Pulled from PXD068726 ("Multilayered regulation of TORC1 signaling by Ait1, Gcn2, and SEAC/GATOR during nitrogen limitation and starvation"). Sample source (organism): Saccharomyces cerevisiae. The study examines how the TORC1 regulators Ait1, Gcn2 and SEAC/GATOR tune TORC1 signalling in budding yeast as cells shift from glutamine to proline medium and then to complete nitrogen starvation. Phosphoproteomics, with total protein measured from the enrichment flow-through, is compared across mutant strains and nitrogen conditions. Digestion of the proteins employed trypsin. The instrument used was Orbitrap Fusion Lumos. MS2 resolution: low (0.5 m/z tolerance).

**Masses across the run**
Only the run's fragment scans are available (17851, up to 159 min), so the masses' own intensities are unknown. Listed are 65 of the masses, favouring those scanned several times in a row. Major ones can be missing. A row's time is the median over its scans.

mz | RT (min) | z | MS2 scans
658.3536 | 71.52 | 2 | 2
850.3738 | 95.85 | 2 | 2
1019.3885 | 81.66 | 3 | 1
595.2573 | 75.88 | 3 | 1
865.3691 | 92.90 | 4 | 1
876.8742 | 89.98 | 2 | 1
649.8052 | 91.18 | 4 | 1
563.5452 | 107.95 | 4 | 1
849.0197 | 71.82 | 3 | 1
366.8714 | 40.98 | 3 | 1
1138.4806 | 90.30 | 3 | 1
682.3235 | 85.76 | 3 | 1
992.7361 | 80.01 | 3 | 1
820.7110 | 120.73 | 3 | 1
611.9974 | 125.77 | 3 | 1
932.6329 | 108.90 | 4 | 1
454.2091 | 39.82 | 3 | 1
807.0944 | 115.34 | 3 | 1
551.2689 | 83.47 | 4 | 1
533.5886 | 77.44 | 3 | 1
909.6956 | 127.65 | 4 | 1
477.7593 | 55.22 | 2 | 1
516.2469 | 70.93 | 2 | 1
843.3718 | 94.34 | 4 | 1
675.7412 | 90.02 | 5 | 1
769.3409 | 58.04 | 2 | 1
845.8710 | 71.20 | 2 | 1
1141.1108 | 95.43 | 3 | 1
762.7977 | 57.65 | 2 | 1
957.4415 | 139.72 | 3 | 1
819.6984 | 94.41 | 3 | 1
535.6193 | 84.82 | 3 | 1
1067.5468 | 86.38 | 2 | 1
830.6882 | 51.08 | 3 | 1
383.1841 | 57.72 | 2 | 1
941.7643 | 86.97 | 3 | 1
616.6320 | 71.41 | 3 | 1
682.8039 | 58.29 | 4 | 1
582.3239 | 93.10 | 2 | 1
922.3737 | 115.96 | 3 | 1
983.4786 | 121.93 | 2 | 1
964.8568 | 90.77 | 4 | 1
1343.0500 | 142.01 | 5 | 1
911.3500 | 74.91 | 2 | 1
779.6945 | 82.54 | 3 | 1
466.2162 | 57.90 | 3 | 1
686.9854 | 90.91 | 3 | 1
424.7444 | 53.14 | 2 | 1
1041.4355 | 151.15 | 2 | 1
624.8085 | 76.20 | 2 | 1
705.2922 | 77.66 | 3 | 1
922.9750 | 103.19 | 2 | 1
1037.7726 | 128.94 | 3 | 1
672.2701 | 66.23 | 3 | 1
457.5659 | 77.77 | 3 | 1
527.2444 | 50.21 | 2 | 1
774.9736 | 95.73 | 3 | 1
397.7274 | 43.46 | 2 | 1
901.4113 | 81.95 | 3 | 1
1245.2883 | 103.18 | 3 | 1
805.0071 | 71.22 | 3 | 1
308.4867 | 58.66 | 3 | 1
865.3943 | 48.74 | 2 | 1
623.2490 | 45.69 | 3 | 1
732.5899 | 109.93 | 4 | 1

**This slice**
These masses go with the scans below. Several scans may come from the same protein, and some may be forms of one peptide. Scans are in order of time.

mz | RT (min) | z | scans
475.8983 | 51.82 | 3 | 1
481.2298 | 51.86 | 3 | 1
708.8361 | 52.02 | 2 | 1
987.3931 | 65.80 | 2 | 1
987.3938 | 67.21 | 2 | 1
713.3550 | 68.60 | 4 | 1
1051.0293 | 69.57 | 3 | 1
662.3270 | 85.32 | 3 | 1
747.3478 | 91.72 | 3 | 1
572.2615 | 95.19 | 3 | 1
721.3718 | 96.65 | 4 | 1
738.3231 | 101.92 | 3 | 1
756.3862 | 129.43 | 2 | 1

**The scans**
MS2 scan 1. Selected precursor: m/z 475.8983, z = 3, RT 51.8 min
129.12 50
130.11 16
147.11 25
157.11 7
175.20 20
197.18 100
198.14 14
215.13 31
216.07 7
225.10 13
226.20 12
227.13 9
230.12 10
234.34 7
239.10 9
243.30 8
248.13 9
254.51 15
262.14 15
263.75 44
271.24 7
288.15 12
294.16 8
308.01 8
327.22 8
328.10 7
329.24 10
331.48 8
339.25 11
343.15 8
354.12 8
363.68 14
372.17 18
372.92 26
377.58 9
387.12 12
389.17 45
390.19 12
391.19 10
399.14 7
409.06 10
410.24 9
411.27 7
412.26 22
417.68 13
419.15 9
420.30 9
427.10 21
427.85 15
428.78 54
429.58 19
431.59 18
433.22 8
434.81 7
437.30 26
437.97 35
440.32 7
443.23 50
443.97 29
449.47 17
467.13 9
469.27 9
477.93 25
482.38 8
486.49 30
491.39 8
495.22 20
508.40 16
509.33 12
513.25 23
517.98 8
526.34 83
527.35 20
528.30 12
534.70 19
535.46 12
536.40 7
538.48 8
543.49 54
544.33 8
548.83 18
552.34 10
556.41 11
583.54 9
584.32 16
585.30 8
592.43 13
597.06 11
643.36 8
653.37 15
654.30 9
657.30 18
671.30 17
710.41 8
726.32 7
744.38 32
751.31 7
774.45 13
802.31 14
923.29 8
Likeliest peptide: RVSST(ph)ASMHTLR
Estimated confidence: 55%
Alternative assignments: RVSS(ph)TASMHTLR [35%]; RVS(ph)STASMHTLR [5%]
Positional isomers that this scan does not fully resolve.
Source protein: Serine/threonine-protein kinase TDA1 (TDA1, Q03533)
Fragment ions (top candidate): 129.12 = a1, 157.11 = y1-H2O, 175.20 = y1, 263.75 = y4^2, 271.24 = y2-NH3, 288.15 = y2, 343.15 = b3, 372.92 = y6^2, 389.17 = y3, 390.19 = y3 M+1, 443.23 = p-H3PO4^3, 513.25 = b5-H3PO4, 526.34 = y4, 527.35 = y4 M+1, 584.32 = b6-H3PO4, 585.30 = b6-H3PO4 M+1, 657.30 = y5, 744.38 = y6, 751.31 = b7-H2O

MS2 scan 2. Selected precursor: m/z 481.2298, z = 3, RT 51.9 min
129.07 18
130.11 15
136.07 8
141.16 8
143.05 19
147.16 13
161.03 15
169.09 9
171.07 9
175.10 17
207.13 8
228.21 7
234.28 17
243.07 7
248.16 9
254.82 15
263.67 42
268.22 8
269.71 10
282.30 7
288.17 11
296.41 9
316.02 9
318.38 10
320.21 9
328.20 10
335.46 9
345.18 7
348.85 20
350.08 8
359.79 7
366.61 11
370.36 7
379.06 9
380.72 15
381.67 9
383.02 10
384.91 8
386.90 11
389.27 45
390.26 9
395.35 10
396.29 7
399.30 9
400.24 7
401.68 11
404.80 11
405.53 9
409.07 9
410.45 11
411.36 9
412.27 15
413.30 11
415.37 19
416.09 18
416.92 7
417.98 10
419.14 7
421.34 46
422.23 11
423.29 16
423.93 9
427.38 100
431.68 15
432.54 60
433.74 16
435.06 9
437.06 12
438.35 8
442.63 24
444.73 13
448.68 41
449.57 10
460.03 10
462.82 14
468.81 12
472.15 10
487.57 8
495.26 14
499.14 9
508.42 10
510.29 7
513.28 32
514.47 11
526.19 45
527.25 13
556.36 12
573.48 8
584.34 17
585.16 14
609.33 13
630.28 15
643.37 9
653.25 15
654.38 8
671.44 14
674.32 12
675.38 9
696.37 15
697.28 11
Likeliest peptide: RVS(ph)STASM(ox)HTLR
Estimated confidence: 45%
Alternative assignments: RVSS(ph)TASM(ox)HTLR [25%]; RVSST(ph)ASM(ox)HTLR [20%]
Positional isomers that this scan does not fully resolve.
Source protein: Serine/threonine-protein kinase TDA1 (TDA1, Q03533)
Fragment ions (top candidate): 175.10 = y1, 228.21 = a2, 263.67 = y4^2, 288.17 = y2, 380.72 = y6^2, 389.27 = y3, 390.26 = y3 M+1, 412.27 = b4-H3PO4, 448.68 = p-H3PO4^3, 513.28 = b5-H3PO4, 514.47 = b5-H3PO4 M+1, 526.19 = y4, 643.37 = y11^2

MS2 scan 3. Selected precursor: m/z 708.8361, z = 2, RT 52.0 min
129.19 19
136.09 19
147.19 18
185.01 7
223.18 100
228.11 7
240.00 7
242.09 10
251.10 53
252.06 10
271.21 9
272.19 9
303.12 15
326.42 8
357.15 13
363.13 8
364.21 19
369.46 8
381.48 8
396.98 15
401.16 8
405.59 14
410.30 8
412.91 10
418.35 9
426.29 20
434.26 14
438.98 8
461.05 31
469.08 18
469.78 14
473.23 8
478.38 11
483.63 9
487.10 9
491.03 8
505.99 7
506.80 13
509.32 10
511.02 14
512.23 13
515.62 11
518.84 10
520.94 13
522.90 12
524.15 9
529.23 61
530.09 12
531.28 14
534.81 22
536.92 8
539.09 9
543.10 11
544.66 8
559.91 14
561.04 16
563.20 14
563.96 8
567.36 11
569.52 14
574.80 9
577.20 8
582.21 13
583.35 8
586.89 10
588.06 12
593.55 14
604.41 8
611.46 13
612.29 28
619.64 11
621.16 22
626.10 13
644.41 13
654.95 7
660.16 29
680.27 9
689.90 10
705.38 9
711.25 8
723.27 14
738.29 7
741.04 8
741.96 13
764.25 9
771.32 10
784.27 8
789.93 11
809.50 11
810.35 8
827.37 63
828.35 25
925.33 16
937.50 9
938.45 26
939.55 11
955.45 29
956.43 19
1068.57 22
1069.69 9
Likeliest peptide: SYIQSQT(ph)PERK
Estimated confidence: 85%
Alternative assignments: SYIQS(ph)QTPERK [5%]
Positional isomers that this scan does not fully resolve.
Source protein: Cell division control protein 13 (CDC13, P32797)
Fragment ions (top candidate): 136.09 = immonium Y, 147.19 = y1, 223.18 = a2, 251.10 = b2, 303.12 = y2, 364.21 = b3, 529.23 = y4, 530.09 = y4 M+1, 612.29 = y5-H3PO4, 827.37 = y7-H3PO4, 828.35 = y7-H3PO4 M+1, 925.33 = y7, 955.45 = y8-H3PO4, 956.43 = y8-H3PO4 M+1, 1068.57 = y9-H3PO4, 1069.69 = y9-H3PO4 M+1

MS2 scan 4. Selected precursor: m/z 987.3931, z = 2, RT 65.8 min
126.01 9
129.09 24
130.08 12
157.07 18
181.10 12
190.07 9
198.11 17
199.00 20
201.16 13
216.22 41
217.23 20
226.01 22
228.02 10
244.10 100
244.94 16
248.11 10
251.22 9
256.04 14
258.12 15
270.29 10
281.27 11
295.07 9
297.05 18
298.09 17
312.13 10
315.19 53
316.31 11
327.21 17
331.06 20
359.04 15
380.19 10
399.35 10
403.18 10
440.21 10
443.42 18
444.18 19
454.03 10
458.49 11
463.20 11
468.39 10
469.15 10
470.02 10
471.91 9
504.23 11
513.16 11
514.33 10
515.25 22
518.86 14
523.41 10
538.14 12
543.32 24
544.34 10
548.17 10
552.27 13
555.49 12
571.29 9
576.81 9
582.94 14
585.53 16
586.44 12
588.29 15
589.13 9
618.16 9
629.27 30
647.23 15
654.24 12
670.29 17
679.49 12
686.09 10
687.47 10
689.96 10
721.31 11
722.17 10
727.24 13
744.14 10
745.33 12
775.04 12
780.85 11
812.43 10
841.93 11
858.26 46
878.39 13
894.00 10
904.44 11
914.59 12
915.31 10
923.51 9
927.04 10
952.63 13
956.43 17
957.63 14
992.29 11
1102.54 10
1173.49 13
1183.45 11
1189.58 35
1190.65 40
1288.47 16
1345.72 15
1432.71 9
Likeliest peptide: NEAESGVSEDNDNGS(ph)LEK
Estimated confidence: 98%
Source protein: Peroxisomal membrane protein PEX30 (PEX30, Q06169)
Fragment ions: 129.09 = y1-H2O, 216.22 = a2, 226.01 = b2-H2O, 244.10 = b2, 258.12 = y2-H2O, 297.05 = b3-H2O, 315.19 = b3, 444.18 = b4, 513.16 = b5-H2O, 515.25 = y5-H3PO4, 571.29 = b6-NH3, 588.29 = b6, 629.27 = y6-H3PO4, 670.29 = b7-NH3, 687.47 = b7, 727.24 = y6, 858.26 = y8-H3PO4, 956.43 = y8, 1102.54 = y10-H3PO4, 1183.45 = y10-NH3, 1189.58 = y11-H3PO4, 1288.47 = y12-H3PO4, 1345.72 = y13-H3PO4, 1432.71 = y14-H3PO4

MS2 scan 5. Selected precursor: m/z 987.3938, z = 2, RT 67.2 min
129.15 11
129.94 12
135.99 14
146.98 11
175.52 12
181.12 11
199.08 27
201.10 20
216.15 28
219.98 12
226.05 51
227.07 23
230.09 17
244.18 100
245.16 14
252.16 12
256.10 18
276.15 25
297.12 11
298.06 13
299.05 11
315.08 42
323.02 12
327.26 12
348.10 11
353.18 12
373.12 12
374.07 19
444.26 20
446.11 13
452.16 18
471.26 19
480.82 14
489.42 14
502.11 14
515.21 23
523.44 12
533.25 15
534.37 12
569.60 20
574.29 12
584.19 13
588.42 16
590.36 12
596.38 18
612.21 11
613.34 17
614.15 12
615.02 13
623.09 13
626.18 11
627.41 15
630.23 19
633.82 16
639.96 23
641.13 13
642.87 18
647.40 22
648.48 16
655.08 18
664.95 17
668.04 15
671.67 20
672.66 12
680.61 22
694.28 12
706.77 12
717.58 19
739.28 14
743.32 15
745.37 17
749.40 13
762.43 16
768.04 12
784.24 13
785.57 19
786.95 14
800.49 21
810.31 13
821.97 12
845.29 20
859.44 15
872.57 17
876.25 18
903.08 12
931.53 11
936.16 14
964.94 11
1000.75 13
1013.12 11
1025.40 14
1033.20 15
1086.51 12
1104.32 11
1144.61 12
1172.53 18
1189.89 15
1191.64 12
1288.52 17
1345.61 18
Same precursor as scan 4. A modification may sit on another residue here, which would move the fragments between the two sites. Shared peaks include scan 4's b2, b3, b4 and b6.
Likeliest peptide: NEAESGVS(ph)EDNDNGSLEK
Estimated confidence: 90%
Alternative assignments: NEAES(ph)GVSEDNDNGSLEK [10%]
Positional isomers that this scan does not fully resolve.
Source protein: Peroxisomal membrane protein PEX30 (PEX30, Q06169)
Fragment ions (top candidate): 129.15 = y1-H2O, 146.98 = y1, 216.15 = a2, 226.05 = b2-H2O, 244.18 = b2, 276.15 = y2, 297.12 = b3-H2O, 298.06 = b3-NH3, 315.08 = b3, 444.26 = b4, 533.25 = y5, 588.42 = b6, 647.40 = y6, 745.37 = y7-NH3, 762.43 = y7, 859.44 = y8-NH3, 876.25 = y8, 1288.52 = y12-H3PO4, 1345.61 = y13-H3PO4

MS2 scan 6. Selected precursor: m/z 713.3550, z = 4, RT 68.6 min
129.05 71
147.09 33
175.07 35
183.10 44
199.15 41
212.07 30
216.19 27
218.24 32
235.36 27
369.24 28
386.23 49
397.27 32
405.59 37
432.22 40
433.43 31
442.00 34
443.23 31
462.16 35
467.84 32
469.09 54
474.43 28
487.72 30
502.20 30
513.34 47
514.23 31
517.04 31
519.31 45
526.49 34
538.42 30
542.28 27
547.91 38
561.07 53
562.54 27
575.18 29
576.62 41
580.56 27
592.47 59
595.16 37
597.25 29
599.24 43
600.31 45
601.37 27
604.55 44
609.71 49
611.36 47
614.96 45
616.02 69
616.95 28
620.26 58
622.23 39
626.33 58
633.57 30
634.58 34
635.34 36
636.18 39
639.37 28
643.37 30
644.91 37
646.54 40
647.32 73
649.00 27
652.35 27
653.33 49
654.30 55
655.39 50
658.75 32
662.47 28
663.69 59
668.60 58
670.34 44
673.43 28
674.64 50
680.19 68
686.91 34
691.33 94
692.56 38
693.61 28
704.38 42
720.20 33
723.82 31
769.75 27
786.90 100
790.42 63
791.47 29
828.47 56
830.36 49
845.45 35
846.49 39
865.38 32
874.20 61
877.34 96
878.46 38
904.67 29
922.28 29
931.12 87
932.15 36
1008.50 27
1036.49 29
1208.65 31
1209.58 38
Likeliest peptide: GREEKPIGSVESSTDSSNISVATSGNNK
Estimated confidence: 99%
Source protein: Protein EAP1 (EAP1, P36041)
Fragment ions: 147.09 = y1, 432.22 = y4, 519.31 = y5, 600.31 = b5, 620.26 = y6, 673.43 = y7-H2O, 691.33 = y7, 786.90 = b15^2, 790.42 = y8, 830.36 = b16^2, 874.20 = b17^2, 877.34 = y9, 878.46 = y9 M+1, 922.28 = b18-H2O^2 or b18-NH3^2, 931.12 = b18^2, 1036.49 = b10-NH3

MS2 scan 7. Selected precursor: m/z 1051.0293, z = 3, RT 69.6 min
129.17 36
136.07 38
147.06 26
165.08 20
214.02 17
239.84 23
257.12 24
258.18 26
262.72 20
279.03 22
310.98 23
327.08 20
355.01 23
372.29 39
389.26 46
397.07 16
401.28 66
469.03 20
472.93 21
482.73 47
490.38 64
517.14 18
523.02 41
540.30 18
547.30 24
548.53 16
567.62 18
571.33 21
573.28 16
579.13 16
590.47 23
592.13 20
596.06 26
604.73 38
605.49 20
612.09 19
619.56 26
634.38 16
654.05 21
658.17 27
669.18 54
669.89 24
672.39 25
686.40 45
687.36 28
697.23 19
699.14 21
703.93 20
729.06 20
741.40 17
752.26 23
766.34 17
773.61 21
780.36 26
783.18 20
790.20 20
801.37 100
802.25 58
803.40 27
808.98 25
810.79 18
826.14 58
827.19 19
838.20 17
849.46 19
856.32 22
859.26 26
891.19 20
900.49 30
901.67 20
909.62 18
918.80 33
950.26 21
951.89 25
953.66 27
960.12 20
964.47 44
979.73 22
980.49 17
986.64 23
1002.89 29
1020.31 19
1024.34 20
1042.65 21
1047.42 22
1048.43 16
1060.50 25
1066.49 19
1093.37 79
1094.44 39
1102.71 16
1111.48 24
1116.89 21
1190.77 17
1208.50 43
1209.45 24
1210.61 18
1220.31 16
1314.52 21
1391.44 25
Likeliest peptide: DGRGHYDYEDEES(ph)DEEES(ph)DDETNQK
Estimated confidence: 99%
Source protein: Ribosome biogenesis protein ENP2 (ENP2, P48234)
Fragment ions: 129.17 = y1-H2O, 136.07 = immonium Y, 147.06 = y1, 165.08 = b3^2, 258.18 = y2-NH3, 389.26 = y3, 401.28 = b7^2, 482.73 = b8^2, 490.38 = y4, 547.30 = b9^2, 573.28 = y9^2, 604.73 = b10^2, 686.40 = b6, 801.37 = b7, 802.25 = b7 M+1, 826.14 = b14-H3PO4^2, 849.46 = y7, 964.47 = b8, 1047.42 = y9-H3PO4, 1048.43 = y9-H3PO4 M+1, 1093.37 = b9, 1208.50 = b10

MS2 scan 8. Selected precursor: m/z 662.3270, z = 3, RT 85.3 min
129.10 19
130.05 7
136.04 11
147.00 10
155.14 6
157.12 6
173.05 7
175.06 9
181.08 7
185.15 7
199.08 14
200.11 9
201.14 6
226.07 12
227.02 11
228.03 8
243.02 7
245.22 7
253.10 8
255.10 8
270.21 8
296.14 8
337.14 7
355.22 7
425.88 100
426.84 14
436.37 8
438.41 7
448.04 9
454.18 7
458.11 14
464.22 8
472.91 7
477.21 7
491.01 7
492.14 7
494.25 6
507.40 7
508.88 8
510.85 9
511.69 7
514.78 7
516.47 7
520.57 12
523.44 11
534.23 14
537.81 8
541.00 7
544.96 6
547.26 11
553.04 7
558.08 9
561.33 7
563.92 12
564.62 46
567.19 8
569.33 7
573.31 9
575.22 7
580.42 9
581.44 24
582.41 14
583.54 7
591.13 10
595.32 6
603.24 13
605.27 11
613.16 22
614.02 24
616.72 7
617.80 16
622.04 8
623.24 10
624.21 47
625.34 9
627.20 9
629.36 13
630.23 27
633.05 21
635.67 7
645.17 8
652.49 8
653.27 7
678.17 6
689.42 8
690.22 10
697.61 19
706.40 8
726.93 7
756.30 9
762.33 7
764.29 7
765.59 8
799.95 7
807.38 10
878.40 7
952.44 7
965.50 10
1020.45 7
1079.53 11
Likeliest peptide: ESAS(ph)HETPTDLRPVIPR
Estimated confidence: 55%
Alternative assignments: ES(ph)ASHETPTDLRPVIPR [45%]
Positional isomers that this scan does not fully resolve.
Source protein: Protein EAP1 (EAP1, P36041)
Fragment ions (top candidate): 157.12 = y1-H2O, 175.06 = y1, 199.08 = b2-H2O, 255.10 = y2-NH3, 270.21 = b3-H2O, 425.88 = y7^2, 494.25 = b5-H3PO4, 510.85 = b9^2, 581.44 = y5, 623.24 = b6-H3PO4, 633.05 = y11^2, 697.61 = y12^2, 965.50 = y8, 1020.45 = b9

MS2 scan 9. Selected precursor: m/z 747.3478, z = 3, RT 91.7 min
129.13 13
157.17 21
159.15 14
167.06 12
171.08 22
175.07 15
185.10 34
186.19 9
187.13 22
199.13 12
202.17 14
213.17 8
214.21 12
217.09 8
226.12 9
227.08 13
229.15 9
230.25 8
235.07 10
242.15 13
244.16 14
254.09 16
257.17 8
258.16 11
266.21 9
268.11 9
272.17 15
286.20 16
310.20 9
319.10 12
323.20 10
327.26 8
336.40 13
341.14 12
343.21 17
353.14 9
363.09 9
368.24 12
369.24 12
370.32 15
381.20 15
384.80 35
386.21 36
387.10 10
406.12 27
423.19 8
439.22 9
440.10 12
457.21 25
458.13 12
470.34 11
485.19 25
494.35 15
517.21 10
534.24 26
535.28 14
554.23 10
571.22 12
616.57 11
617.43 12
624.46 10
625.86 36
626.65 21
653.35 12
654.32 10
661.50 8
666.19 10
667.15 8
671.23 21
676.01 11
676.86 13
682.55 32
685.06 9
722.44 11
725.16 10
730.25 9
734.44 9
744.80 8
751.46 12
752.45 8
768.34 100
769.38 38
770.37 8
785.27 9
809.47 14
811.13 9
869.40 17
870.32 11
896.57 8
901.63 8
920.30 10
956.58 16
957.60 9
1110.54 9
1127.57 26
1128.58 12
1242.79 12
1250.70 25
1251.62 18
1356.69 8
Likeliest peptide: PSSNVSVVNNDGNSTPHQSGSR
Estimated confidence: 90%
Source protein: Protein EAP1 (EAP1, P36041)
Fragment ions: 157.17 = a2 or y1-H2O, 167.06 = b2-H2O, 175.07 = y1, 185.10 = b2, 244.16 = a3 or y2-H2O, 254.09 = b3-H2O, 272.17 = b3, 319.10 = y3, 384.80 = y7^2, 386.21 = b4, 387.10 = b4 M+1, 406.12 = y4, 485.19 = b5, 517.21 = y5-NH3, 534.24 = y5, 554.23 = b6-H2O, 653.35 = b7-H2O or y6-H2O, 671.23 = y6 or b7, 768.34 = y7, 769.38 = y7 M+1, 785.27 = y15^2 or b16^2, 869.40 = y8, 870.32 = y8 M+1, 956.58 = y9, 957.60 = y9 M+1, 1127.57 = y11, 1128.58 = y11 M+1, 1356.69 = y13

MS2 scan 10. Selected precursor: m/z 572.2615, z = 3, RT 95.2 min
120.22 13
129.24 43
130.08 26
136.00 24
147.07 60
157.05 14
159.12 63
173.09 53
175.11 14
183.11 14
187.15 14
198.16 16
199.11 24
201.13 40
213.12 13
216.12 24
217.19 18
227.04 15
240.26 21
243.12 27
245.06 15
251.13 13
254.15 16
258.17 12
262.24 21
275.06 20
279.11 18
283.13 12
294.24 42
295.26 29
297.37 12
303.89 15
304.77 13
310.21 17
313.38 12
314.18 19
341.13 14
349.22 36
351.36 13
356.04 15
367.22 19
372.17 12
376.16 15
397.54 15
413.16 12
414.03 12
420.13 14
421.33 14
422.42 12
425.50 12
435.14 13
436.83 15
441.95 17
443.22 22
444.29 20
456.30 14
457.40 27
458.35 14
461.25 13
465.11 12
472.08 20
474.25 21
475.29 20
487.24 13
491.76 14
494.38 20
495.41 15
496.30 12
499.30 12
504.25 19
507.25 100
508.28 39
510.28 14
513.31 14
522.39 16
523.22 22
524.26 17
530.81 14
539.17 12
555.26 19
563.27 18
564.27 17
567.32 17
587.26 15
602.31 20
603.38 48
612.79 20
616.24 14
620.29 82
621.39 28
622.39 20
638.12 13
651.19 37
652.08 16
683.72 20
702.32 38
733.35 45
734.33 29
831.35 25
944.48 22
Likeliest peptide: SSTPNAES(ph)QLLSASDK
Estimated confidence: 55%
Alternative assignments: SST(ph)PNAESQLLSASDK [25%]; SS(ph)TPNAESQLLSASDK [10%]; S(ph)STPNAESQLLSASDK [10%]
Positional isomers that this scan does not fully resolve.
Source protein: Protein EAP1 (EAP1, P36041)
Fragment ions (top candidate): 147.07 = y1, 157.05 = b2-H2O, 175.11 = b2 or y3^2, 349.22 = y3, 420.13 = y4, 487.24 = b5, 491.76 = b9^2, 499.30 = b10-H3PO4^2, 507.25 = y5, 508.28 = y5 M+1, 602.31 = y6-H2O, 620.29 = y6, 621.39 = y6 M+1, 683.72 = b13^2, 733.35 = y7

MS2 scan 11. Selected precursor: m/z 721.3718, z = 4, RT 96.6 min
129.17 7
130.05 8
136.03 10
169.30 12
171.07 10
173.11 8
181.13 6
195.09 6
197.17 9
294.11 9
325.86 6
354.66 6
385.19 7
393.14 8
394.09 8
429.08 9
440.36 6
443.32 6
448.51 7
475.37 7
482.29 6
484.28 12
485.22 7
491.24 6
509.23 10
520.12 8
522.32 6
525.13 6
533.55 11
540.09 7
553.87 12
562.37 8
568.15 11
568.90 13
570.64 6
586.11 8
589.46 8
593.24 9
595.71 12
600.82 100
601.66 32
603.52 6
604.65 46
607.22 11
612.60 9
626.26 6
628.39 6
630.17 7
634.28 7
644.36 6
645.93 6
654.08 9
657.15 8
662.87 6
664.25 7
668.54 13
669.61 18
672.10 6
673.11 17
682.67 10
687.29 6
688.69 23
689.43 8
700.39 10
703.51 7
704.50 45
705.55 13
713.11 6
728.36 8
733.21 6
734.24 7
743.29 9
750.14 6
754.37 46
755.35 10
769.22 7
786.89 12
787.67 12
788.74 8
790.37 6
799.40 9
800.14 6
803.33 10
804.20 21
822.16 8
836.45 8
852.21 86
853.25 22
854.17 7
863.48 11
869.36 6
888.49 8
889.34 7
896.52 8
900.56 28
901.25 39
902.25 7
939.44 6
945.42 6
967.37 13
Likeliest peptide: T(ph)PART(ph)PTPTPPVVAEPAISPRPVSQR
Estimated confidence: 75%
Alternative assignments: T(ph)PARTPT(ph)PTPPVVAEPAISPRPVSQR [10%]; TPARTPT(ph)PT(ph)PPVVAEPAISPRPVSQR [5%]
Positional isomers that this scan does not fully resolve.
Source protein: Protein SLA2 (SLA2, P33338)
Fragment ions (top candidate): 181.13 = b2-H3PO4, 394.09 = b7-H3PO4^2, 600.82 = y17^3, 604.65 = y11^2, 687.29 = b5, 689.43 = b13-H3PO4^2, 704.50 = y13^2, 754.37 = y14^2, 803.33 = y15^2, 852.21 = y16^2, 900.56 = y17^2

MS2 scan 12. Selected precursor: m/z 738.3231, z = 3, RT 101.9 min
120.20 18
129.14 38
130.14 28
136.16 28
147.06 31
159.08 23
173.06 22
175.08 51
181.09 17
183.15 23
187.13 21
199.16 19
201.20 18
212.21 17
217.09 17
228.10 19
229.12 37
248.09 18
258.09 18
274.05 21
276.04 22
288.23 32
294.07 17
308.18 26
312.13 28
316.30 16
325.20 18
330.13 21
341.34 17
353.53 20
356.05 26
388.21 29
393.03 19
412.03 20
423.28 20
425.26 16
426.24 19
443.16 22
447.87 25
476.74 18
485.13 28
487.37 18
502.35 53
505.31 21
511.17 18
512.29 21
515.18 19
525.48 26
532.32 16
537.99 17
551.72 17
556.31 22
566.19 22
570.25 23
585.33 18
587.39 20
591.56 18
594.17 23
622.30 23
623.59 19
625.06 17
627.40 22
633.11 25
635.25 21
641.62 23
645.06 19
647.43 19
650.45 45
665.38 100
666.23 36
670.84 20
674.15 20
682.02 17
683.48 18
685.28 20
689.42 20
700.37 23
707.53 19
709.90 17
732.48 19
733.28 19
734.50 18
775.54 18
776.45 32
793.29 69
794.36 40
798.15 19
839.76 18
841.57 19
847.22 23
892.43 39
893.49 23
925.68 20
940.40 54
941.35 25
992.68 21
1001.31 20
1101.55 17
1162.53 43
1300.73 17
Likeliest peptide: SST(ph)PLSGAASSSC(cam)FQYNNVR
Estimated confidence: 25%
Alternative assignments: SSTPLS(ph)GAASSSC(cam)FQYNNVR [15%]; SSTPLSGAAS(ph)SSC(cam)FQYNNVR [15%]; SS(ph)TPLSGAASSSC(cam)FQYNNVR [10%]
Positional isomers that this scan does not fully resolve.
Source protein: UBX domain-containing protein 7 (UBX7, P38349), if the peptide is right
Fragment ions (top candidate): 120.20 = immonium F, 136.16 = immonium Y, 147.06 = a2, 175.08 = y1 or b2, 258.09 = b3-H3PO4, 274.05 = y2, 356.05 = b3, 388.21 = y3, 502.35 = y4, 566.19 = b5, 635.25 = b6-H2O, 665.38 = y5, 666.23 = y5 M+1, 732.48 = p-H2O^3, 793.29 = y6, 794.36 = y6 M+1, 940.40 = y7, 941.35 = y7 M+1

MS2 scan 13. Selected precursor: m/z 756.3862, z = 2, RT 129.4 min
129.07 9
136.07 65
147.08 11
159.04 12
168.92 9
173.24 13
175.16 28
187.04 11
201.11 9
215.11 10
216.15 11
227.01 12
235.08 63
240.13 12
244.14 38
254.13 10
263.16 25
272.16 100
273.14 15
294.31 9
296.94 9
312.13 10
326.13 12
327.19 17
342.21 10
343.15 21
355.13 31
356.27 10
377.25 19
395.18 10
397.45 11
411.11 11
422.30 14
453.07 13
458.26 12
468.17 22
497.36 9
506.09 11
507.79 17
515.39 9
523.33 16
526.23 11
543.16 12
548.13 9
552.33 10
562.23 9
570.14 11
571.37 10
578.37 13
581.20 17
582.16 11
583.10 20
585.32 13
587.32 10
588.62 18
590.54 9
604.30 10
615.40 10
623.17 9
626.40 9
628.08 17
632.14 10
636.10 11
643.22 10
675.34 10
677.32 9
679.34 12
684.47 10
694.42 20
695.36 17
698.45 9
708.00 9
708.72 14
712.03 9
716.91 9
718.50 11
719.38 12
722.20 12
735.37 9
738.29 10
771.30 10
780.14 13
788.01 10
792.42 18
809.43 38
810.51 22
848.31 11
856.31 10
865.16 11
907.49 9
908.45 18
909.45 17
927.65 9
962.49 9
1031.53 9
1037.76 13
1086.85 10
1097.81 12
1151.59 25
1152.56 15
Likeliest peptide: YVNEVDLLLT(ph)PR
Estimated confidence: 99%
Source protein: Serine/threonine-protein kinase TDA1 (TDA1, Q03533)
Fragment ions: 175.16 = y1, 235.08 = a2, 263.16 = b2, 272.16 = y2, 355.13 = y3-H3PO4, 356.27 = y3-H3PO4 M+1, 377.25 = b3, 453.07 = y3, 587.32 = b5-H2O, 679.34 = y5, 694.42 = y6-H3PO4, 792.42 = y6, 809.43 = y7-H3PO4, 810.51 = y7-H3PO4 M+1, 907.49 = y7, 1151.59 = y10-H3PO4, 1152.56 = y10-H3PO4 M+1

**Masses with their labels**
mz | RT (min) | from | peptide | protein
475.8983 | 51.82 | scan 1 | RVSST(ph)ASMHTLR (site uncertain) | TDA1
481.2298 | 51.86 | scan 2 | RVS(ph)STASM(ox)HTLR (site uncertain) | TDA1
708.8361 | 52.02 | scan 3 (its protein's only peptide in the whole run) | SYIQSQT(ph)PERK (site uncertain) | CDC13 (rests on one peptide)
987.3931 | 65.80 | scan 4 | NEAESGVSEDNDNGS(ph)LEK | PEX30
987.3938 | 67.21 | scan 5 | NEAESGVS(ph)EDNDNGSLEK (site uncertain) | PEX30
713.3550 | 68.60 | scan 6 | GREEKPIGSVESSTDSSNISVATSGNNK | EAP1
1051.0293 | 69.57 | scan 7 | DGRGHYDYEDEES(ph)DEEES(ph)DDETNQK | ENP2
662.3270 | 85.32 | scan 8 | ESAS(ph)HETPTDLRPVIPR (site uncertain) | EAP1
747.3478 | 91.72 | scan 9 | PSSNVSVVNNDGNSTPHQSGSR | EAP1
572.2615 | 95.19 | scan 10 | SSTPNAES(ph)QLLSASDK (site uncertain) | EAP1
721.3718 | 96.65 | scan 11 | T(ph)PART(ph)PTPTPPVVAEPAISPRPVSQR (site uncertain) | SLA2
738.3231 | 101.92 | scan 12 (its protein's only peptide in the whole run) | SST(ph)PLSGAASSSC(cam)FQYNNVR (only a guess) | UBX7, if the peptide is right (rests on one peptide)
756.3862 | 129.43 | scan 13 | YVNEVDLLLT(ph)PR | TDA1

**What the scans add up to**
- Scans 1, 2 and 13: 2 peptides of Serine/threonine-protein kinase TDA1 (TDA1, Q03533). These scans cover residues 377-388 and 529-540 of its 586 residues.
- Scans 6, 8, 9 and 10: 4 peptides of Protein EAP1 (EAP1, P36041). These scans cover residues 45-72, 262-278, 358-379 and 389-404 of its 632 residues.